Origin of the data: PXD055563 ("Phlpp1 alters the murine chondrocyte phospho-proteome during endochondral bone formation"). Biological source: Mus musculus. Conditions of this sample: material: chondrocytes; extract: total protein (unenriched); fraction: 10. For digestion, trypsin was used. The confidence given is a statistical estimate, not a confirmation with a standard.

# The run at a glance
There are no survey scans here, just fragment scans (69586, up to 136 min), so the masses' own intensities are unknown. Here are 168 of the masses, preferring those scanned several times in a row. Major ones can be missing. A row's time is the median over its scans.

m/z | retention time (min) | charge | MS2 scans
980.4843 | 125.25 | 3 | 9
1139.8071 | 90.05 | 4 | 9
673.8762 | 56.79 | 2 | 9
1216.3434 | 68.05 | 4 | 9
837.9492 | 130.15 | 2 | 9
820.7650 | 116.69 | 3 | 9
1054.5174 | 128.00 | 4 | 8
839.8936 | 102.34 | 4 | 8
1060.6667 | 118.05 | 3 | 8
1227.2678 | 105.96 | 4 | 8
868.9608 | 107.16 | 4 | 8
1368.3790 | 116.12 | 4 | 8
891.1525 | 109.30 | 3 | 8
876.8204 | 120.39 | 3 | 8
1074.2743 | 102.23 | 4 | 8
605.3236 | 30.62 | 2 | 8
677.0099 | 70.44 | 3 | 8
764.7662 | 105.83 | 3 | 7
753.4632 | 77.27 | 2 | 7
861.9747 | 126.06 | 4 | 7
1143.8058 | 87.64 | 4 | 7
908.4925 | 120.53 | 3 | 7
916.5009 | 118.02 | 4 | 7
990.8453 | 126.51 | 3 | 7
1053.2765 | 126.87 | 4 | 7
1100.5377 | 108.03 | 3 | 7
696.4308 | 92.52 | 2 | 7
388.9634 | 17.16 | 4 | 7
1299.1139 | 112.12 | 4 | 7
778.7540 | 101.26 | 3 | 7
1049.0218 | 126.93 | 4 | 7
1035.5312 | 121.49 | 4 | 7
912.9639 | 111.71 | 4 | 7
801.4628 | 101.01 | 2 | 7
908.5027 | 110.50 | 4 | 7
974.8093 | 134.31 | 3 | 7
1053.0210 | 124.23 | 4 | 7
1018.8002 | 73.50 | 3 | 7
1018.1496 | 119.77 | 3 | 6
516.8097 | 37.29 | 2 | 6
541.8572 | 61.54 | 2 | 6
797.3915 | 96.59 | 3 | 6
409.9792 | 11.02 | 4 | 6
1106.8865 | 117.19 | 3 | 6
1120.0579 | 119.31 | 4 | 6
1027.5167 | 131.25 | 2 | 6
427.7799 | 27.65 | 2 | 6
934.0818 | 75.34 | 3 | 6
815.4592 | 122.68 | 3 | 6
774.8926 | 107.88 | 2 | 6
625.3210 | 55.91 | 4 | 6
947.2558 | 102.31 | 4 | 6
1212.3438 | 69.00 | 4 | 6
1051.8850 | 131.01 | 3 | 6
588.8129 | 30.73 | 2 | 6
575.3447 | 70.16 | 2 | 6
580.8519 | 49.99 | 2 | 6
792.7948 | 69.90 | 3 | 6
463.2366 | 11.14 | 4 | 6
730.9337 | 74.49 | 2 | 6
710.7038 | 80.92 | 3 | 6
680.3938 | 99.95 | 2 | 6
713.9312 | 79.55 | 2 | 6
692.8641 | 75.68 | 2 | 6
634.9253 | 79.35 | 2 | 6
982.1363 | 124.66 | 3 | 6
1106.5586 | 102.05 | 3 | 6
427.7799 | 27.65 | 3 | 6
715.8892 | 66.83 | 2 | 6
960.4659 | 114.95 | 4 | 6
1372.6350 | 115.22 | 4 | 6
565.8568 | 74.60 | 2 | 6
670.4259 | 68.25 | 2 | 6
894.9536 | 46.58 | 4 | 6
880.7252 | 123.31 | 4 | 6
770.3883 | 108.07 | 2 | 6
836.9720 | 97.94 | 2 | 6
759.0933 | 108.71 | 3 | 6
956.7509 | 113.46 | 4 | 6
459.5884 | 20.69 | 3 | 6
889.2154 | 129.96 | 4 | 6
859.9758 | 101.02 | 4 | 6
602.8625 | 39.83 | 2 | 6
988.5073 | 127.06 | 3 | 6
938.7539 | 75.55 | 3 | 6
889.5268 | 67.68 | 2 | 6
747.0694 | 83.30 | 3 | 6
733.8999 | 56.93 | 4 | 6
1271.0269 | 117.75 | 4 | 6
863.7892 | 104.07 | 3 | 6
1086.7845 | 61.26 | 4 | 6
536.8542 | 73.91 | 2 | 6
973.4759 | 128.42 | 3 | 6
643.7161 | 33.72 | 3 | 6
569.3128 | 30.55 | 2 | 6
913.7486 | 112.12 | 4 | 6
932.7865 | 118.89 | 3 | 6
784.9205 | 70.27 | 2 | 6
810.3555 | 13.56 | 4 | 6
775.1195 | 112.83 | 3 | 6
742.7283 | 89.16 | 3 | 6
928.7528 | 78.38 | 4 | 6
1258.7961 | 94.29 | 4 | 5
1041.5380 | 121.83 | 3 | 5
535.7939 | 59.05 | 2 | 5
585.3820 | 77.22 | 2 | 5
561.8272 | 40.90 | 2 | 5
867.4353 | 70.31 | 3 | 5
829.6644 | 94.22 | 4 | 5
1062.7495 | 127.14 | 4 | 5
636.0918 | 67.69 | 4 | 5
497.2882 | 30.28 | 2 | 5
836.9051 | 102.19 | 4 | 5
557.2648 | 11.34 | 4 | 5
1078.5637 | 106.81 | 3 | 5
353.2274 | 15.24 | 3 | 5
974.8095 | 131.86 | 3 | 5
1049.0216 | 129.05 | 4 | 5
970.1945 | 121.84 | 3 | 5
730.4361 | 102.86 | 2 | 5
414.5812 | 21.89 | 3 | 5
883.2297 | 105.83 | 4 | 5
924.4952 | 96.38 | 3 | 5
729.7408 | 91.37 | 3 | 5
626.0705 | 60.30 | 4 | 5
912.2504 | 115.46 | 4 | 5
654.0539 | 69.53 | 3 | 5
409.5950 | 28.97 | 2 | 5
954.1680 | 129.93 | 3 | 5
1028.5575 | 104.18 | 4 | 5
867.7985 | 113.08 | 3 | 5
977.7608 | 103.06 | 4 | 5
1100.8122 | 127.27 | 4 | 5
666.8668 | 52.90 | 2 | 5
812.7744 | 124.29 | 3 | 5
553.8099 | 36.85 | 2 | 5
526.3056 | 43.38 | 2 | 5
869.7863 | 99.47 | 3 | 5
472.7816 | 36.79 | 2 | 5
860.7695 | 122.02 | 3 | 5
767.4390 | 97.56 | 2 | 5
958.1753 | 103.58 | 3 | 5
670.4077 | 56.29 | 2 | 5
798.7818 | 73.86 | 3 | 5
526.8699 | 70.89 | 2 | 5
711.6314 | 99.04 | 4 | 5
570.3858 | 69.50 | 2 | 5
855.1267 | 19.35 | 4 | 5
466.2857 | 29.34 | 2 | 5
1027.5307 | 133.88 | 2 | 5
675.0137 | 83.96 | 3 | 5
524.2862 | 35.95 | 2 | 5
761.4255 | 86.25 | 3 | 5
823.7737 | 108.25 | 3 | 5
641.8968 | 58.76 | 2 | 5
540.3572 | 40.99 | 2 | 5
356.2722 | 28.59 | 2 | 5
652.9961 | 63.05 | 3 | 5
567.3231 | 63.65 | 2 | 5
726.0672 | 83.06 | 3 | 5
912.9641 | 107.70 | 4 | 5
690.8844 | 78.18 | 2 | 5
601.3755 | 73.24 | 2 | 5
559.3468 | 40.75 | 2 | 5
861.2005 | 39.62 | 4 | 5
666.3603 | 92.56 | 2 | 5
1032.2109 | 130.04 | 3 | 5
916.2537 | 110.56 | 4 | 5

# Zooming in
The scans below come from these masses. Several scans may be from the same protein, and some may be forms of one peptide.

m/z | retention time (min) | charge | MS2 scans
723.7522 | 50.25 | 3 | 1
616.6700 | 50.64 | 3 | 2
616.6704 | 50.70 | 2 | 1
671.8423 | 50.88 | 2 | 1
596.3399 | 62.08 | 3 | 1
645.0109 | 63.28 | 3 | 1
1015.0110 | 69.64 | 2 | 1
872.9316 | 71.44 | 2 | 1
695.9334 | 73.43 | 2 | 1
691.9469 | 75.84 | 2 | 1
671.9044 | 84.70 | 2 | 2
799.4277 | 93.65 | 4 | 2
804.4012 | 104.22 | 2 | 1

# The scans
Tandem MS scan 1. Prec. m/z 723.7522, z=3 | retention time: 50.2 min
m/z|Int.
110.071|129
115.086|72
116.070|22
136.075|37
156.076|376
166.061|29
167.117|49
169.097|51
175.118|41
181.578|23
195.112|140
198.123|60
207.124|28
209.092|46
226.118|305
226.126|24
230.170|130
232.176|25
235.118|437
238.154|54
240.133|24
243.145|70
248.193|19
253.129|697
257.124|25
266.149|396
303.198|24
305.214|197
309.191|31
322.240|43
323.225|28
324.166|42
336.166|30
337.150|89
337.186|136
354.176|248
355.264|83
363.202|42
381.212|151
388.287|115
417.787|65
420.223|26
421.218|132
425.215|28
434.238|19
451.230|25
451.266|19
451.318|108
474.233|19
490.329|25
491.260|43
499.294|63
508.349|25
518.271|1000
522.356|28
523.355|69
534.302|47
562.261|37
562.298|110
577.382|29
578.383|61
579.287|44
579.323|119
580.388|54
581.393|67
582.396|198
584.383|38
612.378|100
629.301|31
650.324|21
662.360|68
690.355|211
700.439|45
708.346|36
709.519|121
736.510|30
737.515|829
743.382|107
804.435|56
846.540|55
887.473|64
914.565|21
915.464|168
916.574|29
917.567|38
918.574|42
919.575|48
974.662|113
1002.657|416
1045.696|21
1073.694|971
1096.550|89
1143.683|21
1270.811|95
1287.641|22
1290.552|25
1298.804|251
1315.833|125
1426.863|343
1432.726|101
Candidate: [TMTpro]-K[TMTpro]PPAAPQQPQPPAPH - confident
From: Cytoskeleton-associated protein 4 (Ckap4, Q8BMK4)
Marked peaks:
imm(H)	110.071
y1	156.076
internal PP-CO	167.117
internal PA	169.097
internal PP	195.112
internal PQ-CO	198.123
internal PQ	226.118
y2-H2O	235.118
internal PAA	240.133
y2	253.129
internal QQ	257.124
internal PPA	266.149
intact tag	305.214
y3	324.166
internal PPAA	337.186
internal PQQ	354.176
internal PPAP	363.202
b2 2+	417.787
internal PQPP	420.223
y4	421.218
internal APQQ	425.215
internal PPAAP	434.238
internal PQQP	451.230
internal PQPPA	491.260
y5	518.271
internal PPAAPQ	562.298
internal PQQPQ	579.287
y6-NH3	629.301
a1	709.519
b1	737.515
y7	743.382
a4	974.662
b4	1002.657
a5	1045.696
b5	1073.694
y10	1096.550
a7	1270.811
b7	1298.804
b8	1426.863
y14	1432.726

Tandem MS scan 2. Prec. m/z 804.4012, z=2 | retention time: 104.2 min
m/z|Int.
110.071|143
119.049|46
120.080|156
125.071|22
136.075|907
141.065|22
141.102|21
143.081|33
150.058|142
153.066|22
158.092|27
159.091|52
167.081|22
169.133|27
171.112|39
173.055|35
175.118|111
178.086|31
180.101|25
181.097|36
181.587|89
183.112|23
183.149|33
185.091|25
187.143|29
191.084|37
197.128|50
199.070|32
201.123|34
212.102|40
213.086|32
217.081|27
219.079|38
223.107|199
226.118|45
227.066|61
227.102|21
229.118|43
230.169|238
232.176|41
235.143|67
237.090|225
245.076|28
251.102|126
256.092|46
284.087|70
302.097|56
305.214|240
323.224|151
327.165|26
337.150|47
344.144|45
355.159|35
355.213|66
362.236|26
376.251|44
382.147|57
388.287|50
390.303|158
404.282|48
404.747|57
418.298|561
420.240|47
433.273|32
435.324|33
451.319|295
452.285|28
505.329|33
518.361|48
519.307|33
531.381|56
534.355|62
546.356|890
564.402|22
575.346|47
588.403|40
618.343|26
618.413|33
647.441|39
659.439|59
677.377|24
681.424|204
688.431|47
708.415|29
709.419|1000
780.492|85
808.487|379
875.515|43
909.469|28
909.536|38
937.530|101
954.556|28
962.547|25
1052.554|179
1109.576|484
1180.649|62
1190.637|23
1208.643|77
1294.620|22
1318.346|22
Candidate: [TMTpro]-LQYVEDGVYSM - confident
From: Cytoskeleton-associated protein 4 (Ckap4, Q8BMK4)
Marked peaks:
imm(Y)	136.075
y1	150.058
internal DG	173.055
internal VE-CO	201.123
internal ED-CO	217.081
y2-H2O	219.079
internal YS-CO	223.107
internal ED-H2O	227.066
internal VE	229.118
y2	237.090
internal ED	245.076
internal YS	251.102
internal EDG-H2O	284.087
internal EDG	302.097
intact tag	305.214
internal VED	344.144
a1	390.303
b1	418.298
a2	518.361
b2	546.356
a3	681.424
b3	709.419
a4	780.492
b4	808.487
a5	909.536
b5	937.530
b6	1052.554
b7	1109.576
a8	1180.649
b8-H2O	1190.637
b8	1208.643

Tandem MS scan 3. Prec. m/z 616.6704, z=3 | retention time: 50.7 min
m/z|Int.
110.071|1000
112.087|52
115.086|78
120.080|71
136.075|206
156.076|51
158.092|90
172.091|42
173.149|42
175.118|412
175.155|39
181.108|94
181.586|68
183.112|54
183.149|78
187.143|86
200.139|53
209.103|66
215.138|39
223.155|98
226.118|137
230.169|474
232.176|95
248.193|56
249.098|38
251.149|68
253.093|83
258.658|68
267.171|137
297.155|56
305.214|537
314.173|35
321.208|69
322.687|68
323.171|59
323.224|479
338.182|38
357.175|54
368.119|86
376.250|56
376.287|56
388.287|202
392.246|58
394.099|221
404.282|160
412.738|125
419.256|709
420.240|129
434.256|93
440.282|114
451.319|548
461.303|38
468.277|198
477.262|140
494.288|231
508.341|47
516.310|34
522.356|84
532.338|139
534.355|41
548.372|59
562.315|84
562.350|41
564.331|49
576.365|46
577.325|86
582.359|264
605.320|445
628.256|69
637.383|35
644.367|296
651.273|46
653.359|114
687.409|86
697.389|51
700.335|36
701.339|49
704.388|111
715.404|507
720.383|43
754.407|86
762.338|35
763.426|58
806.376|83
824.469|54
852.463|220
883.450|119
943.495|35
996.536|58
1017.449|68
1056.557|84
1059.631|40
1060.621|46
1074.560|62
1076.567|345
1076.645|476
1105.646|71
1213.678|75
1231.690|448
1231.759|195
Candidate: [TMTpro]-NPQAHIEGN[Deamidated]MK[TMTpro] - confident
From: GDP-mannose 4,6 dehydratase (Gmds, Q8K0C9)
Marked peaks:
imm(H)	110.071
internal PQA	297.155
intact tag	305.214
b1	419.256
y1	451.319
b2	516.310
y2	582.359
b3	644.367
a4	687.409
y3	697.389
b4	715.404
y4	754.407
a5	824.469
b5	852.463
y5	883.450
y6	996.536

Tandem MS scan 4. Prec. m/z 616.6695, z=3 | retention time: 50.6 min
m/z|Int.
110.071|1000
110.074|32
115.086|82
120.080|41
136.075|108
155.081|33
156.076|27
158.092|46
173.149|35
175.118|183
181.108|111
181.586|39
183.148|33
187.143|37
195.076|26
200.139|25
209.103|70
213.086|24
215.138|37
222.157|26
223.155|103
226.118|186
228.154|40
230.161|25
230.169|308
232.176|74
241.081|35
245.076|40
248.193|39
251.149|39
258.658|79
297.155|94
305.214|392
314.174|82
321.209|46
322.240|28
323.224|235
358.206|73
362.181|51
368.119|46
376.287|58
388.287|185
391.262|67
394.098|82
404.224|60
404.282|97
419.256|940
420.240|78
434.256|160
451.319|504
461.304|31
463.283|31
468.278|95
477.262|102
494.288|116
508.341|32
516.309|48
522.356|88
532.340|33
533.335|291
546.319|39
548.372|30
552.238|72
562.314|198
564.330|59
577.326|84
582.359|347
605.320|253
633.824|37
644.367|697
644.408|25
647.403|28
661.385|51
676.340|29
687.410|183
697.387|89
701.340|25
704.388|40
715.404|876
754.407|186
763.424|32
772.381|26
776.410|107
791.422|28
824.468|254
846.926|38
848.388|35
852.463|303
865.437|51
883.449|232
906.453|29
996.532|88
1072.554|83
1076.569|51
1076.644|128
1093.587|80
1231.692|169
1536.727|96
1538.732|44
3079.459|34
Same precursor as scan 3 and at about the same time. The peaks in common include that scan's b4, b5, y1, y2, y3, y4, y5 and y6.
Candidate: [TMTpro]-NPQAHIEGN[Deamidated]MK[TMTpro] - confident
From: GDP-mannose 4,6 dehydratase (Gmds, Q8K0C9)
Marked peaks:
imm(H)	110.071
internal AH-CO	181.108
internal AH	209.103
internal HI-CO	223.155
internal PQ	226.118
internal HI	251.149
internal PQA	297.155
intact tag	305.214
a1	391.262
b1	419.256
y1	451.319
b2	516.309
y2	582.359
b9 2+	633.824
b3	644.367
internal PQAHIE	676.340
a4	687.410
y3	697.387
b4	715.404
y4	754.407
a5	824.468
b5	852.463
y5-H2O	865.437
y5	883.449
y6	996.532
b7-H2O	1076.569

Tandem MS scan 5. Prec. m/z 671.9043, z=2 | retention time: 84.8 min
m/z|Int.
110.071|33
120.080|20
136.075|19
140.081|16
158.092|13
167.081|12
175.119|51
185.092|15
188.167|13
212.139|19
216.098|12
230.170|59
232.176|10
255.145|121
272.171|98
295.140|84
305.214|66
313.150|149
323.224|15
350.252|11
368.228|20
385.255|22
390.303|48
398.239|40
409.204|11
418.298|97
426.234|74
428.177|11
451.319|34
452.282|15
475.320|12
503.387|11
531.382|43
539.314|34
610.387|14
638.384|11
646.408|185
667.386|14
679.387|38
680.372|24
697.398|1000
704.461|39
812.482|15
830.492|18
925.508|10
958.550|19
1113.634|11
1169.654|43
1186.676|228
Candidate: [TMTpro]-LLDPSQIPR - confident
From: Dolichyl pyrophosphate Glc1Man9GlcNAc2 alpha-1,3-glucosyltransferase (Alg8, Q6P8H8)
Marked peaks:
y1-NH3	158.092
internal PS-H2O	167.081
y1	175.119
internal PS	185.092
internal SQ	216.098
y2-NH3	255.145
y2	272.171
internal PSQ-H2O	295.140
intact tag	305.214
internal PSQ	313.150
y3-NH3	368.228
y3	385.255
a1	390.303
b1	418.298
internal PSQI	426.234
internal DPSQ	428.177
a2	503.387
b2	531.382
b3	646.408
y6-H2O	679.387
y6-NH3	680.372
y6	697.398
b5-H2O	812.482
b5	830.492
y8	925.508
b6	958.550

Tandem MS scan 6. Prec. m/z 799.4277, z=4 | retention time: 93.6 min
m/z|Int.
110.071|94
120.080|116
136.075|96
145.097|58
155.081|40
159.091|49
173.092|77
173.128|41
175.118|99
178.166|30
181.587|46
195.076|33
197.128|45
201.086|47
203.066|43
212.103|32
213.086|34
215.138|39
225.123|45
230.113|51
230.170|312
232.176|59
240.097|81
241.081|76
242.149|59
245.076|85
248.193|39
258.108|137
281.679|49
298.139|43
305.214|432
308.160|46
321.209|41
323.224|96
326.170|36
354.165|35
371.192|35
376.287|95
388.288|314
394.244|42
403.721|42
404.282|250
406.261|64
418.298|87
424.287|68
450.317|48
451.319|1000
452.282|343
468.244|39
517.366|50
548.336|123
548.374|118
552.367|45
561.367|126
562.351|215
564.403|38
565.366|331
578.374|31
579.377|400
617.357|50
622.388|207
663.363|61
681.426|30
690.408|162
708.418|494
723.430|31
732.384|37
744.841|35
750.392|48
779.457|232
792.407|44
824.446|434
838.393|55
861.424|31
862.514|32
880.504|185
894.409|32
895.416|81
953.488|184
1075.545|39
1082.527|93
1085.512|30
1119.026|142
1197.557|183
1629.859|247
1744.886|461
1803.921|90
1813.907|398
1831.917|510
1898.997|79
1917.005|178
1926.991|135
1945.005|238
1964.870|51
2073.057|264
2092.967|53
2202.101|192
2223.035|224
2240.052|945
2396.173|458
Candidate: [TMTpro]-FLGSDEEDK[TMTpro]DSLQELTAEQK[TMTpro] - confident
From: Nuclear pore complex protein Nup88 (Nup88, Q8CEC0)
Marked peaks:
imm(F)	120.080
internal TA-CO	145.097
internal TA-H2O	155.081
internal TA	173.092
internal LT-H2O	197.128
internal AE	201.086
internal SD	203.066
internal LT	215.138
internal QE-CO	230.113
internal QE-H2O	240.097
internal LQ	242.149
internal DE	245.076
internal QE	258.108
y2-NH3 2+	281.679
intact tag	305.214
internal LQE	371.192
a1	424.287
y1	451.319
b1	452.282
internal DK[TMTpro]	548.336
y2-H2O	561.367
y2-NH3	562.351
b2	565.366
y2	579.377
b3	622.388
internal DK[TMTpro]D	663.363
y3-H2O	690.408
y3	708.418
internal DK[TMTpro]DS	750.392
y4	779.457
internal EDK[TMTpro]D	792.407
b5	824.446
y5	880.504
b6	953.488
b7	1082.527
b8	1197.557
b9	1629.859
b10	1744.886
a11	1803.921
b11-H2O	1813.907
b11	1831.917
a12	1917.005
b12-H2O	1926.991
b12	1945.005
b13	2073.057
b14	2202.101

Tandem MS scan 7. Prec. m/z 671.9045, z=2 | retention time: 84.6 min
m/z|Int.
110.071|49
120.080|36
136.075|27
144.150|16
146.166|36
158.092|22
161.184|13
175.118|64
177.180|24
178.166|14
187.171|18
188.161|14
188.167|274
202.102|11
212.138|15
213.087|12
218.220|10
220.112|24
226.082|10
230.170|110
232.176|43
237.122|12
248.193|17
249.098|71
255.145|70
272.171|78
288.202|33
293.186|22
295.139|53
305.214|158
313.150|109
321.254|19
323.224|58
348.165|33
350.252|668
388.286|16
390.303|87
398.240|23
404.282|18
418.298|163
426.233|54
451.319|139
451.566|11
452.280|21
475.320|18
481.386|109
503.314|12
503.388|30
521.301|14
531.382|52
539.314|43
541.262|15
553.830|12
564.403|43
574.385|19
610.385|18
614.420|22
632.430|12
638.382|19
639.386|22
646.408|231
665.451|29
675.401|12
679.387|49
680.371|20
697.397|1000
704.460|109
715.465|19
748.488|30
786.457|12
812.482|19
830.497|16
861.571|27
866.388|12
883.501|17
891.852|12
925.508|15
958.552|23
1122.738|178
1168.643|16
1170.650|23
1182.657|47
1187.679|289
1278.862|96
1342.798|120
The same precursor as scan 5 and at about the same time. Recurring here: scan 5's b2, b3, b5, b6, y1, y2, y6 and y8.
Candidate: [TMTpro]-LLDPSQIPR - confident
From: Dolichyl pyrophosphate Glc1Man9GlcNAc2 alpha-1,3-glucosyltransferase (Alg8, Q6P8H8)
Marked peaks:
y1-NH3	158.092
y1	175.118
y2-NH3	255.145
y2	272.171
internal PSQ-H2O	295.139
intact tag	305.214
internal PSQ	313.150
a1	390.303
b1	418.298
internal PSQI	426.233
a2	503.388
b2	531.382
b3	646.408
y6-H2O	679.387
y6-NH3	680.371
y6	697.397
b5-H2O	812.482
b5	830.497
y8	925.508
b6	958.552
precursor	1342.798

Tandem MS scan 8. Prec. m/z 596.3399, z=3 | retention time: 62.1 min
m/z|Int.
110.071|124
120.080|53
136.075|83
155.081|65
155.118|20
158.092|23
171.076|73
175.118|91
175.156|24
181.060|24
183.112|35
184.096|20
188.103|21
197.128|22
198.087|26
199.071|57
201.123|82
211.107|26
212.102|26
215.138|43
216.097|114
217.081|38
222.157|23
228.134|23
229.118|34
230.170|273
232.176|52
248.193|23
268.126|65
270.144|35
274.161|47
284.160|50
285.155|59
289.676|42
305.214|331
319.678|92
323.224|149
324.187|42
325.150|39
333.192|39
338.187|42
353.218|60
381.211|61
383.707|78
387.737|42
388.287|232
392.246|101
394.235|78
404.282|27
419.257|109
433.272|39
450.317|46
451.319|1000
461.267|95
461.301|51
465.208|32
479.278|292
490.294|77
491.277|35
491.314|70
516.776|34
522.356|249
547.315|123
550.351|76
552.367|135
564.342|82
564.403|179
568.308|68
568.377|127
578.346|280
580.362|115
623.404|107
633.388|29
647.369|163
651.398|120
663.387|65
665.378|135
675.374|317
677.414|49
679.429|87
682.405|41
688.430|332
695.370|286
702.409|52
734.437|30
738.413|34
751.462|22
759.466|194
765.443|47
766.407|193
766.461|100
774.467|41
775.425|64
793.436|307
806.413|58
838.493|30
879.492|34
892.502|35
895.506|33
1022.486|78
Candidate: [TMTpro]-SSVSQVESDLK[TMTpro] - confident
From: Cytoskeleton-associated protein 4 (Ckap4, Q8BMK4)
Marked peaks:
intact tag	305.214
b1	392.246
y1	451.319
b2-H2O	461.267
b2	479.278
a3	550.351
y2	564.403
b3	578.346
b4-H2O	647.369
b4	665.378
y3	679.429
a5	765.443
y4	766.461
b5-H2O	775.425
b5	793.436
b6	892.502
y5	895.506

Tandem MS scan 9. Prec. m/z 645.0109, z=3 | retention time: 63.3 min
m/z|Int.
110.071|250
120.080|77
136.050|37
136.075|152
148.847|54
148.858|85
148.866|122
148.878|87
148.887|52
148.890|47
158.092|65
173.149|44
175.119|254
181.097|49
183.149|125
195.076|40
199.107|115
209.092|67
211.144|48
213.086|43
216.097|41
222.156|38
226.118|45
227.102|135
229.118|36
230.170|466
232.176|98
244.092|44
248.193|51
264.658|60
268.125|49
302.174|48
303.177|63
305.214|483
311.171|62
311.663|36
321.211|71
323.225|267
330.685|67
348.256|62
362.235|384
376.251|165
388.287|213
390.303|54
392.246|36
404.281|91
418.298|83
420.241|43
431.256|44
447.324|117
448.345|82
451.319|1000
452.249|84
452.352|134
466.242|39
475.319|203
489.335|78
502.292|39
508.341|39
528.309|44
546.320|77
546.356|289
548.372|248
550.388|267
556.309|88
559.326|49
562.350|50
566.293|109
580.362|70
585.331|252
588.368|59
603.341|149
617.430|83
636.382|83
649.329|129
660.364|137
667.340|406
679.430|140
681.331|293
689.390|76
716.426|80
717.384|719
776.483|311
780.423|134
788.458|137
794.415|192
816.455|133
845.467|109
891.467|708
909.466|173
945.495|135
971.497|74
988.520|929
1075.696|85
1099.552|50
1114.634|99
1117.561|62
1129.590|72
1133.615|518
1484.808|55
Candidate: [TMTpro]-GPSGGGVEPPLSQYQR - confident
From: Nuclear pore complex protein Nup88 (Nup88, Q8CEC0)
Marked peaks:
imm(Y)	136.075
y1-NH3	158.092
y1	175.119
y2	303.177
intact tag	305.214
b1	362.235
y3	466.242
b3-H2O	528.309
b3	546.320
b4-H2O	585.331
b4	603.341
b5	660.364
y5	681.331
a6	689.390
b6	717.384
a7	788.458
y6	794.415
b7	816.455
y7	891.467
b8	945.495
y8-NH3	971.497
y8	988.520
y9-H2O	1099.552
y9	1117.561

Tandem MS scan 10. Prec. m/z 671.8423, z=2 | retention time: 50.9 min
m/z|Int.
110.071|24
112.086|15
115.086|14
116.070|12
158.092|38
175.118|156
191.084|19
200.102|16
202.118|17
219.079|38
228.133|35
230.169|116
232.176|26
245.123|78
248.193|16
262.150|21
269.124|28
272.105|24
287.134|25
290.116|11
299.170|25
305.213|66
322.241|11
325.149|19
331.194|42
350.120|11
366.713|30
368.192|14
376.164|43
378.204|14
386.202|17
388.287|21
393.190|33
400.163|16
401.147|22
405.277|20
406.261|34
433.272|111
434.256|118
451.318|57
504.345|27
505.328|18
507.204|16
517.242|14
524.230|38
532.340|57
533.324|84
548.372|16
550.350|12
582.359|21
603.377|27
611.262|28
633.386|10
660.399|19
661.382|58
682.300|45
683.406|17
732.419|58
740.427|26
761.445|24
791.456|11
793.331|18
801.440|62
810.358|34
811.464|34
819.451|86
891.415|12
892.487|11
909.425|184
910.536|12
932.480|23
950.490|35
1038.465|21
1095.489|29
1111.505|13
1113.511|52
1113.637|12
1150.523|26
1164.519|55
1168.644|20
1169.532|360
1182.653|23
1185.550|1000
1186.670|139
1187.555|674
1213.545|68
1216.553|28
Candidate: [TMTpro]-EVQASMMSR - confident
From: Cytoskeleton-associated protein 4 (Ckap4, Q8BMK4)
Marked peaks:
imm(R-NH3)	112.086
y1-NH3	158.092
y1	175.118
y2-NH3	245.123
y2	262.150
internal QAS-H2O	269.124
internal ASM-H2O	272.105
internal QAS	287.134
internal ASM	290.116
internal VQA	299.170
intact tag	305.213
internal SMM	350.120
y3-NH3	376.164
internal VQAS	386.202
y3	393.190
a1	406.261
b1	434.256
a2	505.328
y4-NH3	507.204
y4	524.230
b2	533.324
y5	611.262
a3	633.386
b3	661.382
y6	682.300
b4	732.419
a5	791.456
y7-NH3	793.331
b5-H2O	801.440
y7	810.358
b5	819.451
y8-H2O	891.415
y8	909.425
b6-H2O	932.480
b6	950.490

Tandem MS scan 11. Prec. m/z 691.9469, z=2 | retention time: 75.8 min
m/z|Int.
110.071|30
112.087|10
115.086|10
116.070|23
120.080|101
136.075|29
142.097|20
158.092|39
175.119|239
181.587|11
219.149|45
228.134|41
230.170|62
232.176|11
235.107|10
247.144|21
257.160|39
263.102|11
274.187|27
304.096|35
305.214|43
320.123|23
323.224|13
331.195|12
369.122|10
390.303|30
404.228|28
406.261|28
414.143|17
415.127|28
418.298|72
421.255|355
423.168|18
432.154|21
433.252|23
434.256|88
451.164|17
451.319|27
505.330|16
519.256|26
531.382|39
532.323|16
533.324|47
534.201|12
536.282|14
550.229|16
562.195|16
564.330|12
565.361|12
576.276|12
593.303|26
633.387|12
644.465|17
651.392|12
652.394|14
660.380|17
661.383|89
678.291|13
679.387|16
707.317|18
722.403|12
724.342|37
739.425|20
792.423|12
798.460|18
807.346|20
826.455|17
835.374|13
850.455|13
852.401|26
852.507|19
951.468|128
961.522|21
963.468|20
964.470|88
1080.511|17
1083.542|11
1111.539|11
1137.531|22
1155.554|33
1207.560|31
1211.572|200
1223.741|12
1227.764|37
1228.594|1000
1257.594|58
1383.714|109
Candidate: [TMTpro]-LIISSNK[TMTpro] - probable / [TMTpro]-LILSSNK[TMTpro] - unlikely
These differ only by I and L, which have the same mass.
From: Leucine-rich repeat-containing protein 40 (Lrrc40, Q9CRC8) (or a close relative)
Marked peaks (top candidate):
intact tag	305.214
a1	390.303
b1	418.298
y1	451.319
b2	531.382
y2	565.361
b3	644.465
y3	652.394
y4-NH3	722.403
y4	739.425
y5	852.507
Probably co-isolated: [TMTpro]-EVQMGDFVR (2+), giving y1 175.119, y2 274.187, y3 421.255, b2 533.324, y4 536.282, y5 593.303, b3 661.383, y6 724.342, b4 792.423, y7 852.401, y8 951.468, b6 964.470, b7 1111.539

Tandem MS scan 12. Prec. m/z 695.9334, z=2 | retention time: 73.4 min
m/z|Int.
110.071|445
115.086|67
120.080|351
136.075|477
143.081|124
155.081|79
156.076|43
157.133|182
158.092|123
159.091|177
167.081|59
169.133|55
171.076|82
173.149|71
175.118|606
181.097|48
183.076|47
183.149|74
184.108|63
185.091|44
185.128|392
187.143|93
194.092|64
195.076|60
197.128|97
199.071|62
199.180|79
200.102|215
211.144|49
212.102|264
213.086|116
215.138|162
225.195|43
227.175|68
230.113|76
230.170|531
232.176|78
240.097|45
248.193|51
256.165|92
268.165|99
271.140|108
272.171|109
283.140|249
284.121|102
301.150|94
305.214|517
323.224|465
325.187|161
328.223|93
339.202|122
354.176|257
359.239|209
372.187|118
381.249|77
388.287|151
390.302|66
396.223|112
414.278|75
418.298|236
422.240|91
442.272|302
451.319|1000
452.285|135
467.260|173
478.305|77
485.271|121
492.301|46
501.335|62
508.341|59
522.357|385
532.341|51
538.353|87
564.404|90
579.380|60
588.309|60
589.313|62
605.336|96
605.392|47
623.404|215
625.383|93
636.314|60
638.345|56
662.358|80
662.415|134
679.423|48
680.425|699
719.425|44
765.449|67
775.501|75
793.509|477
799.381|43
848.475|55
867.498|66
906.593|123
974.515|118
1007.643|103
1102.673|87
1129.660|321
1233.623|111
Candidate: IAAQTLLGTAK[TMTpro] - confident
From: Pyrroline-5-carboxylate reductase 3 (Pycr3, Q9DCC4)
Marked peaks:
a2	157.133
b2	185.128
internal GTA-H2O	212.102
internal GTA	230.113
b3	256.165
internal AAQ	271.140
internal AQT-H2O	283.140
internal AQT	301.150
intact tag	305.214
internal TLL	328.223
internal AAQT	372.187
y1	451.319
b5-H2O	467.260
b5	485.271
y2	522.357
y3-H2O	605.392
y3	623.404
y4-H2O	662.415
y4	680.425
y5-H2O	775.501
y5	793.509
y6	906.593
y7	1007.643

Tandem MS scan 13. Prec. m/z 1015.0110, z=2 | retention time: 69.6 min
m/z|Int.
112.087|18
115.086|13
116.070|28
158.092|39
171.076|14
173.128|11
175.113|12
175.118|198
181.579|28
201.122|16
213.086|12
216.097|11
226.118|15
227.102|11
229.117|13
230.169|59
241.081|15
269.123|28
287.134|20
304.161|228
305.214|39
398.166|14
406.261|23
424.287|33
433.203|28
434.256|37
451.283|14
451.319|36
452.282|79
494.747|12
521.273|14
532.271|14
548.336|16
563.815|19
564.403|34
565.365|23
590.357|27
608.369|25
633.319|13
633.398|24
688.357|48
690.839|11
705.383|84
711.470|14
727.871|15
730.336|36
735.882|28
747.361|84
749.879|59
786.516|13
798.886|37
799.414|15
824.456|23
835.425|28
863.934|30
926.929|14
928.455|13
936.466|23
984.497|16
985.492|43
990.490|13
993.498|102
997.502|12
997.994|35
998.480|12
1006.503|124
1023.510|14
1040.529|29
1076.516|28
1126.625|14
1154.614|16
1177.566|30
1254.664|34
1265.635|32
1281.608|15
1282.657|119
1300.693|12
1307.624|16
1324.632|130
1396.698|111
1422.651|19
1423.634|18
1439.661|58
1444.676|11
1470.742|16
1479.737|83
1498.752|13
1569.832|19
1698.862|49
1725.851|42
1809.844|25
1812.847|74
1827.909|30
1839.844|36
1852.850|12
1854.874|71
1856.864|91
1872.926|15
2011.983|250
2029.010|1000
Candidate: [TMTpro]-ERDFTSLENTVEER - confident
From: Cytoskeleton-associated protein 4 (Ckap4, Q8BMK4)
Marked peaks:
imm(R-NH3)	112.087
y1-NH3	158.092
y1	175.118
y2-NH3	287.134
y2	304.161
intact tag	305.214
a1	406.261
y3	433.203
b1	434.256
y4	532.271
b2	590.357
y5	633.319
b3-NH3	688.357
b3	705.383
y6-NH3	730.336
y6	747.361
b4-NH3	835.425
b5-NH3	936.466
precursor-NH3 2+	1006.503
b6-NH3	1023.510
b6	1040.529
y9	1076.516
y10	1177.566
a8	1254.664
b8-NH3	1265.635
b8	1282.657
y11	1324.632
b9	1396.698
y12	1439.661
b10-H2O	1479.737
b12	1725.851
precursor	2029.010

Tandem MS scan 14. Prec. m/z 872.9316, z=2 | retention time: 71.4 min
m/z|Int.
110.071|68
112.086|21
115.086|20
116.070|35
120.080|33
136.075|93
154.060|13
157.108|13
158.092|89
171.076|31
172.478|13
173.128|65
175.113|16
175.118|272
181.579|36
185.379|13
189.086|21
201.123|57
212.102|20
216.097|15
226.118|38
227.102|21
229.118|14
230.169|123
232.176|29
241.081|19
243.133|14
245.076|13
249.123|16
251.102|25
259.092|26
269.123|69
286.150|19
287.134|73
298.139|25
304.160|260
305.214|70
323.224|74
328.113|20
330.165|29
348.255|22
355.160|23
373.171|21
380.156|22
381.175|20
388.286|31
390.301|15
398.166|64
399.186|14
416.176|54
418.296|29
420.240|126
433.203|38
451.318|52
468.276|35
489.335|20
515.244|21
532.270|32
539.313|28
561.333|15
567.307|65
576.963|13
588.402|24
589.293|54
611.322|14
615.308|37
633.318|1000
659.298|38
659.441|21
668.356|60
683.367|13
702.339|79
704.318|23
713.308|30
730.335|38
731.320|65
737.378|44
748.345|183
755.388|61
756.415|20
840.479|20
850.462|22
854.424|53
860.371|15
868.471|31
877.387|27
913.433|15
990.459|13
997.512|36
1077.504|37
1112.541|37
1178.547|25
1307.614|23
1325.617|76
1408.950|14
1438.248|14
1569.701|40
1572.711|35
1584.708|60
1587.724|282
Against scan 13, this peptide measures about 284.16 Da lighter. The peaks in common include scan 13's y1, y2, y3, y4 and y5. Moved by the same mass: scan 13's b9 to 1112.541 (b7 here).
Candidate: [TMTpro]-DFTSLEN[Deamidated]TVEER - confident
From: Cytoskeleton-associated protein 4 (Ckap4, Q8BMK4)
Marked peaks:
imm(R-NH3)	112.086
imm(F)	120.080
y1-H2O	157.108
y1-NH3	158.092
internal TS-H2O	171.076
internal SL-CO	173.128
y1	175.118
internal TS	189.086
internal SL	201.123
internal VE	229.118
internal EE-H2O	241.081
internal LE	243.133
internal EN[Deamidated]	245.076
internal FT	249.123
internal EE	259.092
y2-H2O	286.150
y2-NH3	287.134
y2	304.160
intact tag	305.214
internal SLE	330.165
y3-NH3	416.176
b1	420.240
y3	433.203
y4-NH3	515.244
y4	532.270
a2	539.313
b2	567.307
y5-H2O	615.308
y5	633.318
b3	668.356
y6-H2O	730.335
y6-NH3	731.320
b4-H2O	737.378
y6	748.345
b4	755.388
a5	840.479
b5-H2O	850.462
b5	868.471
y7	877.387
b6	997.512
y9	1077.504
b7	1112.541
y10	1178.547
y11-H2O	1307.614
y11	1325.617

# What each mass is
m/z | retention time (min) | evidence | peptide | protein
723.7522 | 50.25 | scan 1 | [TMTpro]-K[TMTpro]PPAAPQQPQPPAPH | Ckap4
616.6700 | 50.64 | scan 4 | [TMTpro]-NPQAHIEGN[Deamidated]MK[TMTpro] | Gmds
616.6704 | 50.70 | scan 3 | [TMTpro]-NPQAHIEGN[Deamidated]MK[TMTpro] | Gmds
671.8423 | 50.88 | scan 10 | [TMTpro]-EVQASMMSR | Ckap4
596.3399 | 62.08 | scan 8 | [TMTpro]-SSVSQVESDLK[TMTpro] | Ckap4
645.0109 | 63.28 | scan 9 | [TMTpro]-GPSGGGVEPPLSQYQR | Nup88
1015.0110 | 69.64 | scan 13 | [TMTpro]-ERDFTSLENTVEER | Ckap4
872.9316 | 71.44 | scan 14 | [TMTpro]-DFTSLEN[Deamidated]TVEER | Ckap4
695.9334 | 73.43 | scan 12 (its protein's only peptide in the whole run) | IAAQTLLGTAK[TMTpro] | Pycr3 (rests on one peptide)
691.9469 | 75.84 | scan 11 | [TMTpro]-LIISSNK[TMTpro] | Lrrc40 (or a close relative)
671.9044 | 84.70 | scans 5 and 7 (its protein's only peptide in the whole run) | [TMTpro]-LLDPSQIPR | Alg8 (rests on one peptide)
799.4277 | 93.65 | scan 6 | [TMTpro]-FLGSDEEDK[TMTpro]DSLQELTAEQK[TMTpro] | Nup88
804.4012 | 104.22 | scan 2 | [TMTpro]-LQYVEDGVYSM | Ckap4

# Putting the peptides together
- Scans 1, 2, 8, 10, 13 and 14: 6 peptides of Cytoskeleton-associated protein 4 (Ckap4, Q8BMK4). These scans cover residues 35-49, 206-219, 275-283, 393-403 and 514-524 of its 575 residues.
- Scans 6 and 9: 2 peptides of Nuclear pore complex protein Nup88 (Nup88, Q8CEC0). These scans cover residues 87-102 and 428-447 of its 753 residues.